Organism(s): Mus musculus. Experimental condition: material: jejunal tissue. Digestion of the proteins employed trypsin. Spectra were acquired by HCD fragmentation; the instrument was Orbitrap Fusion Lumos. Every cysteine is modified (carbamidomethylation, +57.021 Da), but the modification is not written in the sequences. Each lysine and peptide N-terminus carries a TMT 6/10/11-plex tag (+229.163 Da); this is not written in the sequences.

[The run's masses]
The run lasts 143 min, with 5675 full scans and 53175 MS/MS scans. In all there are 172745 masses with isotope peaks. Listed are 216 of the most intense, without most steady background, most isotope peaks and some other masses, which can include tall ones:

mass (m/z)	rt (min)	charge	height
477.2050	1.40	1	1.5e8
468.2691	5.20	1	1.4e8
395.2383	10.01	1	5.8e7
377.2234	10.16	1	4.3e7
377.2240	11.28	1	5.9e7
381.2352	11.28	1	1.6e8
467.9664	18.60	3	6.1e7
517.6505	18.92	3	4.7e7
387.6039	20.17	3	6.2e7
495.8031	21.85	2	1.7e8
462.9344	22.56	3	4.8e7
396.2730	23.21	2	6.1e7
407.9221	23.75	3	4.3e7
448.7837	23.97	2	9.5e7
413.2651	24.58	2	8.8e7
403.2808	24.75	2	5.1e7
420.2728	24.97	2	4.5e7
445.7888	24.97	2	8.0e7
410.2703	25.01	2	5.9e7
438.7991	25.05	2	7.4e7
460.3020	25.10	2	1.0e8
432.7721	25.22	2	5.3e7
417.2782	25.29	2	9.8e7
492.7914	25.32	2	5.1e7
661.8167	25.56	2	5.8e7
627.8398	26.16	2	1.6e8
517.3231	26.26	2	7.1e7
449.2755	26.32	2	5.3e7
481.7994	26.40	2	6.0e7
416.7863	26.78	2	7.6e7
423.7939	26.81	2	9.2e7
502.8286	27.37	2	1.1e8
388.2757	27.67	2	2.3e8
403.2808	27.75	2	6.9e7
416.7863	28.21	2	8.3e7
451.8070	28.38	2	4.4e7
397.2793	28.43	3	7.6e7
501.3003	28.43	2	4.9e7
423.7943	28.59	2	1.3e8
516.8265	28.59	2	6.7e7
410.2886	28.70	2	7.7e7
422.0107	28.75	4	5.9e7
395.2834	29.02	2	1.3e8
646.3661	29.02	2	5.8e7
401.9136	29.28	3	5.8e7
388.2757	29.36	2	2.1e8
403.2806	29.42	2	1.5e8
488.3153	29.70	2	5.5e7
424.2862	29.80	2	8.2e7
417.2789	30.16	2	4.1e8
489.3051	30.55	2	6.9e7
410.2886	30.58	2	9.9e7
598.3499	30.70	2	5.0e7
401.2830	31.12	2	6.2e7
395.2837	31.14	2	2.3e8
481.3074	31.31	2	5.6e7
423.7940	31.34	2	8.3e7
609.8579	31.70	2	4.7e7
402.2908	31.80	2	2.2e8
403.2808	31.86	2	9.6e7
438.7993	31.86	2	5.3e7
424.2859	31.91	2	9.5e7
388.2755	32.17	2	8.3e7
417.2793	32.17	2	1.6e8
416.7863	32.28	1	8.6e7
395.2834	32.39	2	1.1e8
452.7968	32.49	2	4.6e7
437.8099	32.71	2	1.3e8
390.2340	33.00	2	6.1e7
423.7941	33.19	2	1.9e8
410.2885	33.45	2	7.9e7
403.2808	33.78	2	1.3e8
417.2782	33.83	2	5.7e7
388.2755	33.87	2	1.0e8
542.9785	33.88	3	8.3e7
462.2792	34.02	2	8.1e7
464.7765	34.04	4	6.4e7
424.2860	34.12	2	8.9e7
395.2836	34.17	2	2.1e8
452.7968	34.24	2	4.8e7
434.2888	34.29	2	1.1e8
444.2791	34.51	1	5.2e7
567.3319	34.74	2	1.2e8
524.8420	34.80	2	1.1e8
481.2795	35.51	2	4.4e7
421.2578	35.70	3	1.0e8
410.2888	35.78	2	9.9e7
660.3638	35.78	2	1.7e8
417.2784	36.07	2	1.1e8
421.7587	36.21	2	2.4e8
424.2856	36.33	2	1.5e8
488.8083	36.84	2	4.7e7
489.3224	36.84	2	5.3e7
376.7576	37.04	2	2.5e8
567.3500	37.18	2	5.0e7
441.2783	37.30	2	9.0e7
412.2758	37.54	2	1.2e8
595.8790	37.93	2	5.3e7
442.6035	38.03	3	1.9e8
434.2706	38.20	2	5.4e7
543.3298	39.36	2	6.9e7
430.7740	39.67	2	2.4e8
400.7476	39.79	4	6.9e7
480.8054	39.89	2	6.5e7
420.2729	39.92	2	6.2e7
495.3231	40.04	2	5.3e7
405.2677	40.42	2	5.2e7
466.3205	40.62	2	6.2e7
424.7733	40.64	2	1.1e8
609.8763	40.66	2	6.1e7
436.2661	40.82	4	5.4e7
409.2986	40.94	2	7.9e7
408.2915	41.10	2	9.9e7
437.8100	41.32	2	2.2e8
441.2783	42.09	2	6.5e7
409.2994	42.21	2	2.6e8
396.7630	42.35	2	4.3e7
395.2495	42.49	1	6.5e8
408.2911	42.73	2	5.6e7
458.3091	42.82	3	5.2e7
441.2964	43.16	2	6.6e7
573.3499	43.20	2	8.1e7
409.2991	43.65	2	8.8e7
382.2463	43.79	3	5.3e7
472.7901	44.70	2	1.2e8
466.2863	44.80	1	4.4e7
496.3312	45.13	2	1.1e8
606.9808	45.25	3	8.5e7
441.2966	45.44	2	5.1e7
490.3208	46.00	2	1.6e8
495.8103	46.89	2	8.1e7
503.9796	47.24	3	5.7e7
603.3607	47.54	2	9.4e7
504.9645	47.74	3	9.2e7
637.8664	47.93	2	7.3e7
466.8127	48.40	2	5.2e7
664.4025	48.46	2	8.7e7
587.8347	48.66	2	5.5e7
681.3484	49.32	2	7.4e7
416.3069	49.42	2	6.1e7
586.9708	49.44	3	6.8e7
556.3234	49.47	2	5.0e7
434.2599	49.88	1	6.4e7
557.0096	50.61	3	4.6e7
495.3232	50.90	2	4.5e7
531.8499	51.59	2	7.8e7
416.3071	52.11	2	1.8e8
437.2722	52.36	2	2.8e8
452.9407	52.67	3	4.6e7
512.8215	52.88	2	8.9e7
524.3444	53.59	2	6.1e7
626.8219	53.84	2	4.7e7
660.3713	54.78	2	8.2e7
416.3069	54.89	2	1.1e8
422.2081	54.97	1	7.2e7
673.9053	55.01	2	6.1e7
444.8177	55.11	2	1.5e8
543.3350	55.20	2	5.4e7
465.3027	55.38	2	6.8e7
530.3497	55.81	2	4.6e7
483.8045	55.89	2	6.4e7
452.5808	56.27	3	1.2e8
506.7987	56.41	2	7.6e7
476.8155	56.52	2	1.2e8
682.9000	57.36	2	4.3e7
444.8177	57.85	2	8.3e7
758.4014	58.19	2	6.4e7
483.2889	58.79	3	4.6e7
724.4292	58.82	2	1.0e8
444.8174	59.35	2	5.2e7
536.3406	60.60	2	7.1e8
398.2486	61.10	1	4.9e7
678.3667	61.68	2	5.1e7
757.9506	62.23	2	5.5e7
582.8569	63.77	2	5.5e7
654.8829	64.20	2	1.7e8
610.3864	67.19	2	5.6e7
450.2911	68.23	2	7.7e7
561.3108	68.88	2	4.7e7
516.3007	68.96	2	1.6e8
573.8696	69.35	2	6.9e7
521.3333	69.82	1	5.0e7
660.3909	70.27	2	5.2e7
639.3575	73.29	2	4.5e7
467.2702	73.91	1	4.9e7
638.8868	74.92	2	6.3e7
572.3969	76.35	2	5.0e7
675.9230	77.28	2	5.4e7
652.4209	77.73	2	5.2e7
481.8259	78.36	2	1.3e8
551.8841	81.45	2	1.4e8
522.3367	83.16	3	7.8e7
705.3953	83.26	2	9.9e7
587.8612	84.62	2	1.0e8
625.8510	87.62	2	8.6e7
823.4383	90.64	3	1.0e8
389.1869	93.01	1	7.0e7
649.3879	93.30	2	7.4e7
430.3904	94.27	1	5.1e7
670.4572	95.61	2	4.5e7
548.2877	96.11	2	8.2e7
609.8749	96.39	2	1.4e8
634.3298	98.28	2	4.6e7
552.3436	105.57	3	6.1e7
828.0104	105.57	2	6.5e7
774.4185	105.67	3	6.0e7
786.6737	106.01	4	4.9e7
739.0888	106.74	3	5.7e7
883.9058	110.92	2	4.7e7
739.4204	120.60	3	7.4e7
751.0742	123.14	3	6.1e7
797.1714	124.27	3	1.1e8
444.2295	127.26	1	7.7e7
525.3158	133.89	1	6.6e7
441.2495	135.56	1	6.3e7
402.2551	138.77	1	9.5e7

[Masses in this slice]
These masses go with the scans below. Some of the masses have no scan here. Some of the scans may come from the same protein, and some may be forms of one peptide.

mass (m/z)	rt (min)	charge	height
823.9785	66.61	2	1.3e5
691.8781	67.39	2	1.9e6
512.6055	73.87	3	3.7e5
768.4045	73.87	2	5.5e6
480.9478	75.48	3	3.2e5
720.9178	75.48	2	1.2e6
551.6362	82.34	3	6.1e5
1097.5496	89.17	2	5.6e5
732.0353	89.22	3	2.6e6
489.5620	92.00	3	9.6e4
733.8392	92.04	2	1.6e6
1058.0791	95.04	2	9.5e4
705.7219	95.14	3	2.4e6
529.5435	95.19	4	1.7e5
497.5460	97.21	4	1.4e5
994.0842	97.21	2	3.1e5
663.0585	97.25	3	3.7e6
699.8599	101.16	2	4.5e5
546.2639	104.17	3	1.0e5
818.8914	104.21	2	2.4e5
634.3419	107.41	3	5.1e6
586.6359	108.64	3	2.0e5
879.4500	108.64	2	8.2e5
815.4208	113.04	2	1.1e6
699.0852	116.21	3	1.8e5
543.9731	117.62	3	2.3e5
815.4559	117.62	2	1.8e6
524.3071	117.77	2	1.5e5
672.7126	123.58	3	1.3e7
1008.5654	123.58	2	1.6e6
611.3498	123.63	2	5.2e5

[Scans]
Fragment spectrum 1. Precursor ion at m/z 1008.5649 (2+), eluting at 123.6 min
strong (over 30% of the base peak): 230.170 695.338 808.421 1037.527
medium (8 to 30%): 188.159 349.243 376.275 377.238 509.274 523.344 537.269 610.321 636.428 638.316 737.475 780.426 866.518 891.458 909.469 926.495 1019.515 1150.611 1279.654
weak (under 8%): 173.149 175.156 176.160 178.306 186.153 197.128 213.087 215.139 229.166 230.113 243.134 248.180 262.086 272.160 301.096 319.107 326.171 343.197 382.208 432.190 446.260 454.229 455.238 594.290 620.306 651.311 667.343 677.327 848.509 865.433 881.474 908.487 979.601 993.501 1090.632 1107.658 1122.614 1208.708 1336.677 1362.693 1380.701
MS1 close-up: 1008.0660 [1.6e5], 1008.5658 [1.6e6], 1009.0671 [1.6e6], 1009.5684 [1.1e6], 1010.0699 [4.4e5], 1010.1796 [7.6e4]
Call: FCTGLTQIETLFK, probability 99%
Protein: Creatine kinase B-type (Ckb, Q04447)
Marked peaks:
| m/z | ion |
|---|---|
| 197.128 | int. LT-H2O |
| 215.139 | int. LT |
| 230.113 | int. TQ |
| 230.170 | tag ion |
| 243.134 | int. IE |
| 262.086 | int. CT |
| 272.160 | int. TGL |
| 301.096 | int. CTG-H2O |
| 319.107 | int. CTG |
| 343.197 | int. LTQ |
| 349.243 | a1 |
| 376.275 | y1 |
| 377.238 | b1 |
| 432.190 | int. CTGL |
| 509.274 | a2 |
| 523.344 | y2 |
| 537.269 | b2 |
| 610.321 | a3 |
| 620.306 | b3-H2O |
| 636.428 | y3 |
| 638.316 | b3 |
| 667.343 | a4 |
| 677.327 | b4-H2O |
| 695.338 | b4 |
| 737.475 | y4 |
| 780.426 | a5 |
| 808.421 | b5 |
| 848.509 | y5-H2O |
| 866.518 | y5 |
| 881.474 | a6 |
| 891.458 | b6-H2O |
| 909.469 | b6 |
| 979.601 | y6 |
| 1019.515 | b7-H2O |
| 1037.527 | b7 |
| 1090.632 | y7-NH3 |
| 1107.658 | y7 |
| 1122.614 | a8 |
| 1150.611 | b8 |
| 1208.708 | y8 |
| 1279.654 | b9 |
| 1362.693 | b10-H2O |
| 1380.701 | b10 |

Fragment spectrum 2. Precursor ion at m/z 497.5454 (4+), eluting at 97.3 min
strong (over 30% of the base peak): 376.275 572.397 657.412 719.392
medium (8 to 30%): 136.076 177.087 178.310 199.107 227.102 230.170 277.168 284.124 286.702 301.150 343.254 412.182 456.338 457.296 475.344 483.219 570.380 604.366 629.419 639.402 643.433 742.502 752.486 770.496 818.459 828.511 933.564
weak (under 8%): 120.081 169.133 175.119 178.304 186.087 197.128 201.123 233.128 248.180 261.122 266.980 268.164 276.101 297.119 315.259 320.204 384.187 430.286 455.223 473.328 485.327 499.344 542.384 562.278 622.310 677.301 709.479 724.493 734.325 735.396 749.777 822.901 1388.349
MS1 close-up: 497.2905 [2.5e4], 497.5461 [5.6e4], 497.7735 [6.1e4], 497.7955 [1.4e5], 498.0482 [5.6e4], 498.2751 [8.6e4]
Call: LINSLYPEGQAPVK, probability 99%
Protein: Transgelin-2 (Tagln2, Q9WVA4)
Marked peaks:
| m/z | ion |
|---|---|
| 136.076 | immonium Y |
| 169.133 | int. PV-CO |
| 186.087 | int. GQ |
| 197.128 | int. PV |
| 199.107 | int. PE-CO |
| 201.123 | int. SL |
| 227.102 | int. PE |
| 230.170 | tag ion |
| 233.128 | int. YP-CO |
| 261.122 | int. YP |
| 268.164 | int. APV |
| 284.124 | int. PEG |
| 286.702 | y3^2+ |
| 315.259 | a1 |
| 343.254 | b1 |
| 376.275 | y1 |
| 412.182 | int. PEGQ |
| 456.338 | b2 |
| 475.344 | y2 |
| 483.219 | int. PEGQA |
| 542.384 | a3 |
| 570.380 | b3 |
| 572.397 | y3 |
| 629.419 | a4 |
| 639.402 | b4-H2O |
| 643.433 | y4 |
| 657.412 | b4 |
| 742.502 | a5 |
| 752.486 | b5-H2O |
| 770.496 | b5 |
| 828.511 | y6 |
| 933.564 | b6 |

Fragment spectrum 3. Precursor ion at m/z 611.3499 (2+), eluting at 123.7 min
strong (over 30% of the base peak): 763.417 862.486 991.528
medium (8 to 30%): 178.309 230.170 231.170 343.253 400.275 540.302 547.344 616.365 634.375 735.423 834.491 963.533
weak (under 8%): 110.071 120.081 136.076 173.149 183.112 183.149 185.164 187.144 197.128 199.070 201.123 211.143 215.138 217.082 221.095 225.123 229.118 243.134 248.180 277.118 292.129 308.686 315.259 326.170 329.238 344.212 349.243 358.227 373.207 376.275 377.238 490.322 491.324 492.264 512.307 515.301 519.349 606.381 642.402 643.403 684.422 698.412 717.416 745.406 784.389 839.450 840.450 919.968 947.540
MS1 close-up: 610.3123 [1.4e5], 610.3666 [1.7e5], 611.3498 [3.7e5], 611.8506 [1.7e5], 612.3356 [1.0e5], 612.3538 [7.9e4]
Call: LGFSEVELV, probability 99%
Protein: Creatine kinase B-type (Ckb, Q04447)
Marked peaks:
| m/z | ion |
|---|---|
| 120.081 | immonium F |
| 199.070 | int. SE-H2O |
| 201.123 | int. EV-CO |
| 215.138 | int. EL-CO |
| 217.082 | int. SE |
| 225.123 | int. EL-H2O |
| 229.118 | int. EV |
| 230.170 | tag ion |
| 231.170 | y2 |
| 243.134 | int. EL |
| 292.129 | int. GFS |
| 315.259 | a1 |
| 343.253 | b1 |
| 400.275 | b2 |
| 519.349 | a3 |
| 547.344 | b3 |
| 606.381 | a4 |
| 616.365 | b4-H2O |
| 634.375 | b4 |
| 735.423 | a5 |
| 745.406 | b5-H2O |
| 763.417 | b5 |
| 834.491 | a6 |
| 862.486 | b6 |
| 963.533 | a7 |
| 991.528 | b7 |

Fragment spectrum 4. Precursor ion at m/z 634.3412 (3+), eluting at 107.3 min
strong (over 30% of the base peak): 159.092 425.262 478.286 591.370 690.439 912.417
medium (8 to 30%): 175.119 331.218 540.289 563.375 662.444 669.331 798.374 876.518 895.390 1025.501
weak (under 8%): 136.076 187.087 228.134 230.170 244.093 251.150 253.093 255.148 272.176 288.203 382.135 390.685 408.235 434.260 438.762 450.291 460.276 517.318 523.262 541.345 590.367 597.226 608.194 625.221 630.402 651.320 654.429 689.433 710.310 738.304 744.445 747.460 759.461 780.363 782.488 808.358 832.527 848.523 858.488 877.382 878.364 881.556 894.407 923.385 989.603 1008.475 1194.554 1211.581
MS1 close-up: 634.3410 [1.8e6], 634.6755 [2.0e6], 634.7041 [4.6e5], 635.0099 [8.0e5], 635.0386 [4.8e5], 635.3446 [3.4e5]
Call: TFLVWINEEDHLR, probability 99%
Protein: Creatine kinase B-type (Ckb, Q04447)
Marked peaks:
| m/z | ion |
|---|---|
| 159.092 | immonium W |
| 175.119 | y1 |
| 228.134 | int. IN |
| 230.170 | tag ion |
| 244.093 | int. NE |
| 251.150 | int. HL |
| 253.093 | int. DH |
| 288.203 | y2 |
| 331.218 | b1 |
| 382.135 | int. EDH |
| 390.685 | y6-H2O^2+ |
| 408.235 | y3-NH3 |
| 425.262 | y3 |
| 450.291 | a2 |
| 460.276 | b2-H2O |
| 478.286 | b2 |
| 523.262 | y4-NH3 |
| 540.289 | y4 |
| 563.375 | a3 |
| 591.370 | b3 |
| 651.320 | y5-H2O |
| 662.444 | a4 |
| 669.331 | y5 |
| 690.439 | b4 |
| 780.363 | y6-H2O |
| 798.374 | y6 |
| 848.523 | a5 |
| 876.518 | b5 |
| 894.407 | y7-H2O |
| 895.390 | y7-NH3 |
| 912.417 | y7 |
| 989.603 | b6 |
| 1008.475 | y8-NH3 |
| 1025.501 | y8 |
| 1194.554 | y9-NH3 |
| 1211.581 | y9 |
Probable co-eluting peptide: SVTLNNYVQLGVLPR (3+), giving b3 517.318, y5 541.345, b4 630.402, y6 654.429, b5 744.445, y7 782.488, b6 858.488, y8 881.556

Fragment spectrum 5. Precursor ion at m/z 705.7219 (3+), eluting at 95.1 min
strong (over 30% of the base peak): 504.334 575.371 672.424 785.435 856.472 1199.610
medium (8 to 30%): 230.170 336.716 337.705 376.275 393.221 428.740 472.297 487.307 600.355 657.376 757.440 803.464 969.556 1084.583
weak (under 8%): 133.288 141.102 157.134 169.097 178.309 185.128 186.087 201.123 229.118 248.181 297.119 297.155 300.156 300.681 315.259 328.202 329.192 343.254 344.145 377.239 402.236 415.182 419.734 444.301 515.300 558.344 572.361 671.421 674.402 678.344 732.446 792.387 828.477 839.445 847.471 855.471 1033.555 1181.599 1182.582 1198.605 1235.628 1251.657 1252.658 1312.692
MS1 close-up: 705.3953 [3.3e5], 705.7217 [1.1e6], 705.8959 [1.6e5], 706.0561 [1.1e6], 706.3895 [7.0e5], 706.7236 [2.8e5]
Call: LEQGQAIDDLMPAQK, probability 99%
Protein: Creatine kinase B-type (Ckb, Q04447)
Marked peaks:
| m/z | ion |
|---|---|
| 141.102 | int. PA-CO |
| 157.134 | int. AI-CO |
| 169.097 | int. PA |
| 185.128 | int. AI |
| 186.087 | int. QG |
| 201.123 | int. ID-CO |
| 229.118 | int. ID |
| 230.170 | tag ion |
| 297.155 | int. PAQ |
| 300.156 | int. AID |
| 315.259 | a1 |
| 328.202 | y4-NH3^2+ |
| 336.716 | y4^2+ |
| 343.254 | b1 |
| 344.145 | int. IDD |
| 376.275 | y1 |
| 402.236 | y5^2+ |
| 415.182 | int. AIDD |
| 444.301 | a2 |
| 472.297 | b2 |
| 487.307 | y2-NH3 |
| 504.334 | y2 |
| 558.344 | y3-NH3 |
| 572.361 | a3 |
| 575.371 | y3 |
| 600.355 | b3 |
| 657.376 | b4 |
| 672.424 | y4 |
| 757.440 | a5 |
| 785.435 | b5 |
| 803.464 | y5 |
| 828.477 | a6 |
| 839.445 | b6-NH3 |
| 856.472 | b6 |
| 969.556 | b7 |
| 1084.583 | b8 |
| 1181.599 | b9-H2O |
| 1182.582 | b9-NH3 |
| 1199.610 | b9 |
| 1312.692 | b10 |

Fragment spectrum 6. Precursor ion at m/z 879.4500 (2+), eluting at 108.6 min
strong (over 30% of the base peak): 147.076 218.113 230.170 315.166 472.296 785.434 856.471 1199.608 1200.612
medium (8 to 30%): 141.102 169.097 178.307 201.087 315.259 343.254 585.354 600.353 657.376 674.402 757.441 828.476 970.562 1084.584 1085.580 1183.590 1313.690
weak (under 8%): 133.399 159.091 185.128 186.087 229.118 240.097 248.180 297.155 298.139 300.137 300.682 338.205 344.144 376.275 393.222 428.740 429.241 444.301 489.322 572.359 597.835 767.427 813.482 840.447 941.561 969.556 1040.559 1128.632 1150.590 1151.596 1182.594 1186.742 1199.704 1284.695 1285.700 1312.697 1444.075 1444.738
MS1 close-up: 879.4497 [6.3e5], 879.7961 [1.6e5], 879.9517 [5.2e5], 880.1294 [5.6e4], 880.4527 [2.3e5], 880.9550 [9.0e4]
Compared with scan 5, the neutral mass is about 357.26 Da lighter. Shared peaks include that scan's b3, b4, b5, b6, b7, b8, b9 and b10. Moved by the same mass: that scan's y2 to 147.076 (y1 here), y3 to 218.113 (y2 here), y4 to 315.166 (y3 here).
Call: LEQGQAIDDLMPAQ, probability 99%
Protein: Creatine kinase B-type (Ckb, Q04447)
Marked peaks:
| m/z | ion |
|---|---|
| 141.102 | int. PA-CO |
| 147.076 | y1 |
| 169.097 | int. PA |
| 185.128 | int. AI |
| 186.087 | int. QG |
| 201.087 | y2-NH3 |
| 218.113 | y2 |
| 229.118 | int. ID |
| 230.170 | tag ion |
| 297.155 | y3-H2O |
| 298.139 | y3-NH3 |
| 300.137 | int. MPA |
| 315.166 | y3 |
| 315.259 | a1 |
| 343.254 | b1 |
| 344.144 | int. IDD |
| 444.301 | a2 |
| 472.296 | b2 |
| 572.359 | a3 |
| 600.353 | b3 |
| 657.376 | b4 |
| 757.441 | a5 |
| 767.427 | b5-H2O |
| 785.434 | b5 |
| 828.476 | a6 |
| 856.471 | b6 |
| 941.561 | a7 |
| 969.556 | b7 |
| 1084.584 | b8 |
| 1199.608 | b9 |
| 1284.695 | a10 |
| 1312.697 | b10 |

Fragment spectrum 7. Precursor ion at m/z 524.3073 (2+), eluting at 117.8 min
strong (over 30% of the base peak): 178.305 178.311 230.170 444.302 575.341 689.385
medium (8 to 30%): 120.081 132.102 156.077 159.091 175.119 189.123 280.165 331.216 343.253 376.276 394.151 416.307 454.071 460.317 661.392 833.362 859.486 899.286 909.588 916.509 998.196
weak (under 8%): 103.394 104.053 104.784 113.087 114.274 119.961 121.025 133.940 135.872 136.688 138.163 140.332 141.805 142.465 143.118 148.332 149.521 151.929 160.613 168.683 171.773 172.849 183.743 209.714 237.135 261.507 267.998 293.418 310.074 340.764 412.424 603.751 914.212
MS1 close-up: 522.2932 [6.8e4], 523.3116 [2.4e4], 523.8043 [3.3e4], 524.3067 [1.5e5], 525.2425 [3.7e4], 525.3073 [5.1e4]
Call: TLMNLGGL, probability 98%
Protein: Transgelin-2 (Tagln2, Q9WVA4)
Marked peaks:
| m/z | ion |
|---|---|
| 104.053 | immonium M |
| 132.102 | y1 |
| 189.123 | y2 |
| 230.170 | tag ion |
| 331.216 | b1 |
| 416.307 | a2 |
| 444.302 | b2 |
| 575.341 | b3 |
| 661.392 | a4 |
| 689.385 | b4 |
| 859.486 | b6 |
| 916.509 | b7 |

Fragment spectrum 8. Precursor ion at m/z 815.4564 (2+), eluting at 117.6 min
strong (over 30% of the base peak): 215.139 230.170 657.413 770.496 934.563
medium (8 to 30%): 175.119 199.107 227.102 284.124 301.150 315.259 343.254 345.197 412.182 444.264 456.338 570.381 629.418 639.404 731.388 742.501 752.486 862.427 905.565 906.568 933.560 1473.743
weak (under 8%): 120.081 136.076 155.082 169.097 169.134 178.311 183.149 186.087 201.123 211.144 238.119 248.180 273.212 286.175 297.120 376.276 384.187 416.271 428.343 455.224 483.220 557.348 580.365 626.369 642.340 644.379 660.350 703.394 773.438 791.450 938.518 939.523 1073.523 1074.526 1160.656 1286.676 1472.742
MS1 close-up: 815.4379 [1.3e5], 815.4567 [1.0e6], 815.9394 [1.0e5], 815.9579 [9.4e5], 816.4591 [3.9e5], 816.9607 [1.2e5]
Compared with scan 2, the neutral mass is about 357.25 Da lighter. The peaks in common include that scan's b1, b2, b3, b4, b5 and b6. Moved by the same mass: scan 2's y3 to 215.139 (y2 here), y4 to 286.175 (y3 here).
Call: LINSLYPEGQAPV, probability 99%
Protein: Transgelin-2 (Tagln2, Q9WVA4)
Marked peaks:
| m/z | ion |
|---|---|
| 136.076 | immonium Y |
| 169.097 | int. AP |
| 186.087 | int. GQ |
| 199.107 | int. PE-CO |
| 201.123 | int. SL |
| 215.139 | y2 |
| 227.102 | int. PE |
| 230.170 | tag ion |
| 284.124 | int. PEG |
| 286.175 | y3 |
| 315.259 | a1 |
| 343.254 | b1 |
| 412.182 | int. PEGQ |
| 428.343 | a2 |
| 456.338 | b2 |
| 483.220 | int. PEGQA |
| 570.381 | b3 |
| 629.418 | a4 |
| 639.404 | b4-H2O |
| 657.413 | b4 |
| 742.501 | a5 |
| 752.486 | b5-H2O |
| 770.496 | b5 |
| 905.565 | a6 |
| 933.560 | b6 |

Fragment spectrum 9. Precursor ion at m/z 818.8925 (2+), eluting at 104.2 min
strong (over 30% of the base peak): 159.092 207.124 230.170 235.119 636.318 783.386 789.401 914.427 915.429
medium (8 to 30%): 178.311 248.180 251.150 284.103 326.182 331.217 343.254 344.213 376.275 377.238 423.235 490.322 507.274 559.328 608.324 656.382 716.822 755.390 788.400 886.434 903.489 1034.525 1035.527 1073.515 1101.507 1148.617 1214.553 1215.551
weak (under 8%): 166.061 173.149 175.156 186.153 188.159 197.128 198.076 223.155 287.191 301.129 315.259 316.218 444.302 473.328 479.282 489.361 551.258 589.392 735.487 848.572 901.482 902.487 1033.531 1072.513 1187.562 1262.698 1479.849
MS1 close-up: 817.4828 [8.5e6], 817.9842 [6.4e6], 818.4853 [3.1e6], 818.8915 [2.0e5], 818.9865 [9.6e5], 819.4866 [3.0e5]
Call: NYEFMWNPHLG, probability 99%
Protein: Creatine kinase B-type (Ckb, Q04447)
Marked peaks:
| m/z | ion |
|---|---|
| 159.092 | immonium W |
| 230.170 | tag ion |
| 316.218 | a1 |
| 326.182 | y3 |
| 344.213 | b1 |
| 423.235 | y4 |
| 479.282 | a2 |
| 507.274 | b2 |
| 608.324 | a3 |
| 636.318 | b3 |
| 755.390 | a4 |
| 783.386 | b4 |
| 886.434 | a5 |
| 914.427 | b5 |
| 1214.553 | b7 |

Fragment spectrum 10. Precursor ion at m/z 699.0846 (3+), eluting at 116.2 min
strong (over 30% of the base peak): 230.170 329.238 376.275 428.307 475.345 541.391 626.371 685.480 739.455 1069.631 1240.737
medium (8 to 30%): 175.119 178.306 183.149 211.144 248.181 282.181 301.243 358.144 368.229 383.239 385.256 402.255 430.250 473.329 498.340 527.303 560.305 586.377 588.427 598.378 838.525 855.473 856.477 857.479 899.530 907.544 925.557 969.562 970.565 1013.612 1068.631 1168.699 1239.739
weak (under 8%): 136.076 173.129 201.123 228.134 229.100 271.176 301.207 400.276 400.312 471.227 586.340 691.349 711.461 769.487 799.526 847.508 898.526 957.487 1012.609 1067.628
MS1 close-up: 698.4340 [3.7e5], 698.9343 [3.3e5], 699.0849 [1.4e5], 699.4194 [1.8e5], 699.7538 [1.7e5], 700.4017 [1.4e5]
Call: AEPVIVSLEENPLVK, probability 99%
Protein: Sodium/myo-inositol cotransporter 2 (Slc5a11, Q8K0E3)
Marked peaks:
| m/z | ion |
|---|---|
| 230.170 | tag ion |
| 301.207 | b1 |
| 376.275 | y1 |
| 402.255 | a2 |
| 430.250 | b2 |
| 475.345 | y2 |
| 527.303 | b3 |
| 588.427 | y3 |
| 598.378 | a4 |
| 626.371 | b4 |
| 685.480 | y4 |
| 711.461 | a5 |
| 739.455 | b5 |
| 799.526 | y5 |
| 838.525 | b6 |
| 907.544 | b7-H2O |
| 925.557 | b7 |
Probable co-eluting peptide: VVLPMELPIR (2+), giving y1 175.119, y3 385.256, b2 428.307, y4 498.340, b3 541.391, b5 769.487, y7 855.473, b6 898.526, y9 1067.628

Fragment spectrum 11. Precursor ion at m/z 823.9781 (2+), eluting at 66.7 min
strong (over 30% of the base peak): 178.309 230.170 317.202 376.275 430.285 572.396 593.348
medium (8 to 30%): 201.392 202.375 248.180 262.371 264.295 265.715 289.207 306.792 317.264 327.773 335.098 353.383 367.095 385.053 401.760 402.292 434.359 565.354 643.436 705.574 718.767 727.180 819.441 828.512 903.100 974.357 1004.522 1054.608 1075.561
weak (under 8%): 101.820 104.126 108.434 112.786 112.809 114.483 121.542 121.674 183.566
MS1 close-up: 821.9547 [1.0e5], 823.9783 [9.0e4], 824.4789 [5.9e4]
Against scan 2, the neutral mass is about 340.21 Da lighter. Recurring here: scan 2's y1, y3, y4 and y6. Shifted by that mass: scan 2's b4 to 317.202 (b1 here), b5 to 430.285 (b2 here), b6 to 593.348 (b3 here).
Call: SLYPEGQAPVK, probability 99%
Protein: Transgelin-2 (Tagln2, Q9WVA4)
Marked peaks:
| m/z | ion |
|---|---|
| 230.170 | tag ion |
| 289.207 | a1 |
| 317.202 | b1 |
| 376.275 | y1 |
| 402.292 | a2 |
| 430.285 | b2 |
| 565.354 | a3 |
| 572.396 | y3 |
| 593.348 | b3 |
| 643.436 | y4 |
| 819.441 | b5 |
| 828.512 | y6 |
| 1004.522 | b7 |
| 1054.608 | y8 |
| 1075.561 | b8 |

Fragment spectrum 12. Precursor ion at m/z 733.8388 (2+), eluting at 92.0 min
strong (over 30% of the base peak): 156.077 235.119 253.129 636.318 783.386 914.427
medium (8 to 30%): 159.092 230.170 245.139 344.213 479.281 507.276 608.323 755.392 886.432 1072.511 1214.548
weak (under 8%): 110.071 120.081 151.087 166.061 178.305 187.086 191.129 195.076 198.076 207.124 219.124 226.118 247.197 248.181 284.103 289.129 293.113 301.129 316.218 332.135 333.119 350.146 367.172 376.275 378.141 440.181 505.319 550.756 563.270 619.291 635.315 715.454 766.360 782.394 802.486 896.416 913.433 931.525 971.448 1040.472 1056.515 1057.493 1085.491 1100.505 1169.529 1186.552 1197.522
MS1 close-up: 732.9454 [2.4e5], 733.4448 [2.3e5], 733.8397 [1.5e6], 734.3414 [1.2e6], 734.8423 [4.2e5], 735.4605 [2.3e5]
Against scan 9, the neutral mass is about 170.11 Da lighter. The peaks in common include that scan's b1, b2, b3, b4, b5 and b7. Shifted by that mass: scan 9's y3 to 156.077 (y1 here), y4 to 253.129 (y2 here).
Call: NYEFMWNPH, probability 99%
Protein: Creatine kinase B-type (Ckb, Q04447)
Marked peaks:
| m/z | ion |
|---|---|
| 110.071 | immonium H |
| 120.081 | immonium F |
| 156.077 | y1 |
| 159.092 | immonium W |
| 230.170 | tag ion |
| 235.119 | y2-H2O |
| 253.129 | y2 |
| 293.113 | int. YE |
| 301.129 | int. WN |
| 316.218 | a1 |
| 344.213 | b1 |
| 350.146 | y3-NH3 |
| 367.172 | y3 |
| 440.181 | int. YEF |
| 479.281 | a2 |
| 507.276 | b2 |
| 608.323 | a3 |
| 619.291 | b3-NH3 |
| 636.318 | b3 |
| 755.392 | a4 |
| 766.360 | b4-NH3 |
| 783.386 | b4 |
| 886.432 | a5 |
| 896.416 | b5-H2O |
| 914.427 | b5 |
| 1072.511 | a6 |
| 1100.505 | b6 |
| 1186.552 | a7 |
| 1197.522 | b7-NH3 |
| 1214.548 | b7 |

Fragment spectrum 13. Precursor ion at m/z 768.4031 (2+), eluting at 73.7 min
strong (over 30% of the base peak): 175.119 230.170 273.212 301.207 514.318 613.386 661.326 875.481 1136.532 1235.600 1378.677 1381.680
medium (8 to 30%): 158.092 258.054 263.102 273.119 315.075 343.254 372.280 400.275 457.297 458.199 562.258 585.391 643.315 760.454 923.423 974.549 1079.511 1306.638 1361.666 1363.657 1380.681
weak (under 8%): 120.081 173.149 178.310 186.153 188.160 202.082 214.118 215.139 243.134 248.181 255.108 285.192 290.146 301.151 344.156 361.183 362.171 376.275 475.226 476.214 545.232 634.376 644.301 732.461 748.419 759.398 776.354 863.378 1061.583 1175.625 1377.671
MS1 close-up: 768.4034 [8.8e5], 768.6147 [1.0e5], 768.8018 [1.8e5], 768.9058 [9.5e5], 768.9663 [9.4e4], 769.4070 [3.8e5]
Call: AVGGVFDVSNADR, probability 99%
Protein: Creatine kinase B-type (Ckb, Q04447)
Marked peaks:
| m/z | ion |
|---|---|
| 120.081 | immonium F |
| 158.092 | y1-NH3 |
| 175.119 | y1 |
| 202.082 | int. SN |
| 214.118 | int. VGG |
| 230.170 | tag ion |
| 263.102 | int. FD |
| 273.119 | y2-NH3 |
| 273.212 | a1 |
| 290.146 | y2 |
| 301.151 | int. VSN |
| 301.207 | b1 |
| 344.156 | y3-NH3 |
| 361.183 | y3 |
| 362.171 | int. VFD |
| 372.280 | a2 |
| 400.275 | b2 |
| 457.297 | b3 |
| 458.199 | y4-NH3 |
| 475.226 | y4 |
| 514.318 | b4 |
| 545.232 | y5-NH3 |
| 562.258 | y5 |
| 585.391 | a5 |
| 613.386 | b5 |
| 643.315 | y6-H2O |
| 644.301 | y6-NH3 |
| 661.326 | y6 |
| 732.461 | a6 |
| 759.398 | parent-H2O^2+ |
| 760.454 | b6 |
| 776.354 | y7 |
| 875.481 | b7 |
| 923.423 | y8 |
| 974.549 | b8 |
| 1061.583 | b9 |
| 1079.511 | y10 |
| 1136.532 | y11 |
| 1175.625 | b10 |
| 1235.600 | y12 |

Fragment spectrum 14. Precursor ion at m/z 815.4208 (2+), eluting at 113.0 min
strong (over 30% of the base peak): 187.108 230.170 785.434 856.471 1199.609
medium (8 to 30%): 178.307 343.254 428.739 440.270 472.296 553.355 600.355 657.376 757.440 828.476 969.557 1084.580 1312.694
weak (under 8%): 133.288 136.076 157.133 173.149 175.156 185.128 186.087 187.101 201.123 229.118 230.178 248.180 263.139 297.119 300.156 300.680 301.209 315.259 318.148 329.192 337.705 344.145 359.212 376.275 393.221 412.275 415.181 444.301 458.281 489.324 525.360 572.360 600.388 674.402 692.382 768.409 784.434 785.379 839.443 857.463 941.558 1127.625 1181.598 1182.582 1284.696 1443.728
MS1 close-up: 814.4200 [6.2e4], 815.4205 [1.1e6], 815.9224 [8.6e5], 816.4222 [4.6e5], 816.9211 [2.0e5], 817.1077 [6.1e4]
Compared with scan 6, this peptide measures about 128.06 Da lighter. Shared peaks include scan 6's b3, b4, b5, b6, b7, b8, b9 and b10. Shifted by that mass: scan 6's y3 to 187.108 (y2 here).
Call: LEQGQAIDDLMPA, probability 99%
Protein: Creatine kinase B-type (Ckb, Q04447)
Marked peaks:
| m/z | ion |
|---|---|
| 157.133 | int. AI-CO |
| 185.128 | int. AI |
| 186.087 | int. QG |
| 187.108 | y2 |
| 201.123 | int. ID-CO |
| 229.118 | int. ID |
| 230.170 | tag ion |
| 300.156 | int. AID |
| 315.259 | a1 |
| 318.148 | y3 |
| 343.254 | b1 |
| 344.145 | int. IDD |
| 415.181 | int. AIDD |
| 444.301 | a2 |
| 472.296 | b2 |
| 572.360 | a3 |
| 600.355 | b3 |
| 657.376 | b4 |
| 757.440 | a5 |
| 768.409 | b5-NH3 |
| 785.434 | b5 |
| 828.476 | a6 |
| 839.443 | b6-NH3 |
| 856.471 | b6 |
| 941.558 | a7 |
| 969.557 | b7 |
| 1084.580 | b8 |
| 1181.598 | b9-H2O |
| 1182.582 | b9-NH3 |
| 1199.609 | b9 |
| 1284.696 | a10 |
| 1312.694 | b10 |
| 1443.728 | b11 |

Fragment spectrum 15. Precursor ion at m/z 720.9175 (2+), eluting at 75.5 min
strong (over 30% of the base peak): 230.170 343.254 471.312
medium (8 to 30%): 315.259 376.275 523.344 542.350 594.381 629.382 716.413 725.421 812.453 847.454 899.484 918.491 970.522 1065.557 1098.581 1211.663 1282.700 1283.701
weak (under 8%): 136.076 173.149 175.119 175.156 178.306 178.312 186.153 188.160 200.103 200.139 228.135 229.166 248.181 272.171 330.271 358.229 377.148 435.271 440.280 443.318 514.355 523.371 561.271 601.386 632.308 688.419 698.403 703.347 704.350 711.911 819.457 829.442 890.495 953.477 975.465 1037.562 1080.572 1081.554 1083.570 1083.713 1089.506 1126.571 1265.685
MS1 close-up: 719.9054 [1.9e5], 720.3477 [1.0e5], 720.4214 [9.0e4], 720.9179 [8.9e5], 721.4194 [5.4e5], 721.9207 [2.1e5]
Call: IQASSMAFK, probability 99%
Protein: Transgelin-2 (Tagln2, Q9WVA4)
Marked peaks:
| m/z | ion |
|---|---|
| 200.103 | int. QA |
| 230.170 | tag ion |
| 315.259 | a1 |
| 343.254 | b1 |
| 376.275 | y1 |
| 377.148 | int. ASSM |
| 443.318 | a2 |
| 471.312 | b2 |
| 514.355 | a3 |
| 523.344 | y2 |
| 542.350 | b3 |
| 594.381 | y3 |
| 601.386 | a4 |
| 629.382 | b4 |
| 688.419 | a5 |
| 698.403 | b5-H2O |
| 711.911 | parent-H2O^2+ |
| 716.413 | b5 |
| 725.421 | y4 |
| 812.453 | y5 |
| 819.457 | a6 |
| 829.442 | b6-H2O |
| 847.454 | b6 |
| 890.495 | a7 |
| 899.484 | y6 |
| 918.491 | b7 |
| 970.522 | y7 |
| 1037.562 | a8 |
| 1065.557 | b8 |
| 1080.572 | y8-H2O |
| 1081.554 | y8-NH3 |
| 1098.581 | y8 |

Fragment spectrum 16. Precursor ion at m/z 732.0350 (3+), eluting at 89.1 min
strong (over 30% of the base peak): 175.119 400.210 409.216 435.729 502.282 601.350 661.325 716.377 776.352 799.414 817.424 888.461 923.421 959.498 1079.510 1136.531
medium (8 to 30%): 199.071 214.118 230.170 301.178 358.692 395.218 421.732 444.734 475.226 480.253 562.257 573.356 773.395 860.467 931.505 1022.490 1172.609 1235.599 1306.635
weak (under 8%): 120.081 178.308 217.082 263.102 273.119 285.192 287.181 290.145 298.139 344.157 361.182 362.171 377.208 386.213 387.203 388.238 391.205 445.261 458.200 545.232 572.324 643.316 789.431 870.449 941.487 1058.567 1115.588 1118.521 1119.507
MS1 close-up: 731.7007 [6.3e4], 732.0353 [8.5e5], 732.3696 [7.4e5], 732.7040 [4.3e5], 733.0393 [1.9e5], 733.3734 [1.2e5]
Compared with scan 13, this peptide measures about 658.29 Da heavier. The peaks in common include that scan's y4, y5, y6, y7, y8, y10, y11 and y12. Shifted by that mass: scan 13's b1 to 959.498 (b9 here), b2 to 1058.567 (b10 here), b3 to 1115.588 (b11 here), b4 to 1172.609 (b12 here).
Call: GTGGVDTAAVGGVFDVSNADR, probability 99%
Protein: Creatine kinase B-type (Ckb, Q04447)
Marked peaks:
| m/z | ion |
|---|---|
| 120.081 | immonium F |
| 175.119 | y1 |
| 199.071 | int. DT-H2O |
| 214.118 | int. GGV |
| 217.082 | int. DT |
| 230.170 | tag ion |
| 263.102 | int. FD |
| 273.119 | y2-NH3 |
| 290.145 | y2 |
| 344.157 | y3-NH3 |
| 361.182 | y3 |
| 362.171 | int. VFD |
| 388.238 | b2 |
| 445.261 | b3 |
| 458.200 | y4-NH3 |
| 475.226 | y4 |
| 502.282 | b4 |
| 545.232 | y5-NH3 |
| 562.257 | y5 |
| 573.356 | a5 |
| 601.350 | b5 |
| 643.316 | y6-H2O |
| 661.325 | y6 |
| 716.377 | b6 |
| 776.352 | y7 |
| 789.431 | a7 |
| 799.414 | b7-H2O |
| 817.424 | b7 |
| 860.467 | a8 |
| 870.449 | b8-H2O |
| 888.461 | b8 |
| 923.421 | y8 |
| 931.505 | a9 |
| 941.487 | b9-H2O |
| 959.498 | b9 |
| 1022.490 | y9 |
| 1058.567 | b10 |
| 1079.510 | y10 |
| 1115.588 | b11 |
| 1118.521 | y11-H2O |
| 1119.507 | y11-NH3 |
| 1136.531 | y11 |
| 1172.609 | b12 |
| 1235.599 | y12 |
| 1306.635 | y13 |

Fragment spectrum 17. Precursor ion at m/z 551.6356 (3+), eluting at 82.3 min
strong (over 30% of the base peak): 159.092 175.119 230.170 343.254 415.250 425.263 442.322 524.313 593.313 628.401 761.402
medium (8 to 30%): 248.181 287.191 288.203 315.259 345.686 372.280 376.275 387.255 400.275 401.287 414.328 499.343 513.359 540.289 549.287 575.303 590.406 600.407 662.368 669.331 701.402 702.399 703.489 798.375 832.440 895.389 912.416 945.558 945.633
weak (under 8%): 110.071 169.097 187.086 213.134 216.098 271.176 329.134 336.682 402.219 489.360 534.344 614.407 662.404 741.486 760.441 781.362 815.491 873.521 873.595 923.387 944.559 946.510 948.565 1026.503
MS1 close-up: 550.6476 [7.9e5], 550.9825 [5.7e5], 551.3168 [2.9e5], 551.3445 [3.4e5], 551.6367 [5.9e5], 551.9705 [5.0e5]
Relative to scan 4, this peptide measures about 248.12 Da lighter. Shared peaks include that scan's y1, y2, y3, y4, y5, y6 and y7. Shifted by that mass: scan 4's b3 to 343.254 (b1 here), b4 to 442.322 (b2 here), b5 to 628.401 (b3 here), b6 to 741.486 (b4 here).
Call: LVWINEEDHLR, probability 99%
Protein: Creatine kinase B-type (Ckb, Q04447)
Marked peaks:
| m/z | ion |
|---|---|
| 110.071 | immonium H |
| 159.092 | immonium W |
| 175.119 | y1 |
| 213.134 | y3^2+ |
| 230.170 | tag ion |
| 271.176 | y2-NH3 |
| 288.203 | y2 |
| 315.259 | a1 |
| 343.254 | b1 |
| 414.328 | a2 |
| 425.263 | y3 |
| 442.322 | b2 |
| 540.289 | y4 |
| 600.407 | a3 |
| 628.401 | b3 |
| 669.331 | y5 |
| 741.486 | b4 |
| 798.375 | y6 |
| 895.389 | y7-NH3 |
| 912.416 | y7 |

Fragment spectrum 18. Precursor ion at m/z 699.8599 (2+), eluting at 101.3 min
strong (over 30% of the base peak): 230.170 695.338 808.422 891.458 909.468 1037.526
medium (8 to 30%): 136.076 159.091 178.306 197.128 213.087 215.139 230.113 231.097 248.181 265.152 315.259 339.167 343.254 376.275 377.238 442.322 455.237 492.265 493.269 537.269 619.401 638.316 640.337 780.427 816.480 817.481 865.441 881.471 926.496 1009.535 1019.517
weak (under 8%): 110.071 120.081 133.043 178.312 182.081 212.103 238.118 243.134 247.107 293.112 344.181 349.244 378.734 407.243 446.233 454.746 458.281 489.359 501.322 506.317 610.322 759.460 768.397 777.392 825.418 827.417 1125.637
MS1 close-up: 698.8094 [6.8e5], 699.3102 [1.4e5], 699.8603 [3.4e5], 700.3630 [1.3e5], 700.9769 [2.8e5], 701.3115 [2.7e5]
Relative to scan 1, the neutral mass is about 617.41 Da lighter. The peaks in common include scan 1's b1, b2, b3, b4, b5, b6 and b7.
Call: FCTGLTQIET, probability 99%
Protein: Creatine kinase B-type (Ckb, Q04447)
Marked peaks:
| m/z | ion |
|---|---|
| 120.081 | immonium F |
| 133.043 | immonium C(cam) |
| 230.170 | tag ion |
| 231.097 | y2-H2O |
| 344.181 | y3-H2O |
| 349.244 | a1 |
| 377.238 | b1 |
| 537.269 | b2 |
| 610.322 | a3 |
| 638.316 | b3 |
| 695.338 | b4 |
| 780.427 | a5 |
| 808.422 | b5 |
| 881.471 | a6 |
| 891.458 | b6-H2O |
| 909.468 | b6 |
| 1009.535 | a7 |
| 1019.517 | b7-H2O |
| 1037.526 | b7 |

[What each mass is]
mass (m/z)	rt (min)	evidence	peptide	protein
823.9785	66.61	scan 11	SLYPEGQAPVK	Tagln2
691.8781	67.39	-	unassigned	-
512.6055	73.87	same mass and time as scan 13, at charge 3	AVGGVFDVSNADR	Ckb
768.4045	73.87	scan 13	AVGGVFDVSNADR	Ckb
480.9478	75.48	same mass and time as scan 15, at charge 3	IQASSMAFK	Tagln2
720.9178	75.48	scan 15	IQASSMAFK	Tagln2
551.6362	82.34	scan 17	LVWINEEDHLR	Ckb
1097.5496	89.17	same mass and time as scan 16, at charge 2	GTGGVDTAAVGGVFDVSNADR	Ckb
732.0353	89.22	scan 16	GTGGVDTAAVGGVFDVSNADR	Ckb
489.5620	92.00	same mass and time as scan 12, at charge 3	NYEFMWNPH	Ckb
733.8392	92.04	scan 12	NYEFMWNPH	Ckb
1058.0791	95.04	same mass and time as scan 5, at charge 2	LEQGQAIDDLMPAQK	Ckb
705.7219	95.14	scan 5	LEQGQAIDDLMPAQK	Ckb
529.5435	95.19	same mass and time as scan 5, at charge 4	LEQGQAIDDLMPAQK	Ckb
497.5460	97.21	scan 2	LINSLYPEGQAPVK	Tagln2
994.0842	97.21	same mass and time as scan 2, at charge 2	LINSLYPEGQAPVK	Tagln2
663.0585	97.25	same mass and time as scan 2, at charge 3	LINSLYPEGQAPVK	Tagln2
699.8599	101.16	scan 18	FCTGLTQIET	Ckb
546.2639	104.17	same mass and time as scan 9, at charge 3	NYEFMWNPHLG	Ckb
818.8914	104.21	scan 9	NYEFMWNPHLG	Ckb
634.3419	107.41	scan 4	TFLVWINEEDHLR	Ckb
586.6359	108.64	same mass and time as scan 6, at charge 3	LEQGQAIDDLMPAQ	Ckb
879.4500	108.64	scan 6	LEQGQAIDDLMPAQ	Ckb
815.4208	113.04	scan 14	LEQGQAIDDLMPA	Ckb
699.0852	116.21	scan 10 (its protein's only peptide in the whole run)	AEPVIVSLEENPLVK	Slc5a11 (rests on one peptide)
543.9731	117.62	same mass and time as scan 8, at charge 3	LINSLYPEGQAPV	Tagln2
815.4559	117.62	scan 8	LINSLYPEGQAPV	Tagln2
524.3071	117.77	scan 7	TLMNLGGL	Tagln2
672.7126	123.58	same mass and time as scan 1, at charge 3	FCTGLTQIETLFK	Ckb
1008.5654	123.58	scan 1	FCTGLTQIETLFK	Ckb
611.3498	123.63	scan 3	LGFSEVELV	Ckb

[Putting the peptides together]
- Scans 1, 3, 4, 5, 6, 9, 12, 13, 14, 16, 17 and 18: 12 peptides of Creatine kinase B-type (Ckb, Q04447). These scans cover residues 224-236, 253-265, 268-278, 321-350 and 367-381 of its 381 residues.
- Scans 2, 7, 8, 11 and 15: 5 peptides of Transgelin-2 (Tagln2, Q9WVA4). These scans cover residues 65-78, 80-88 and 128-135 of its 199 residues.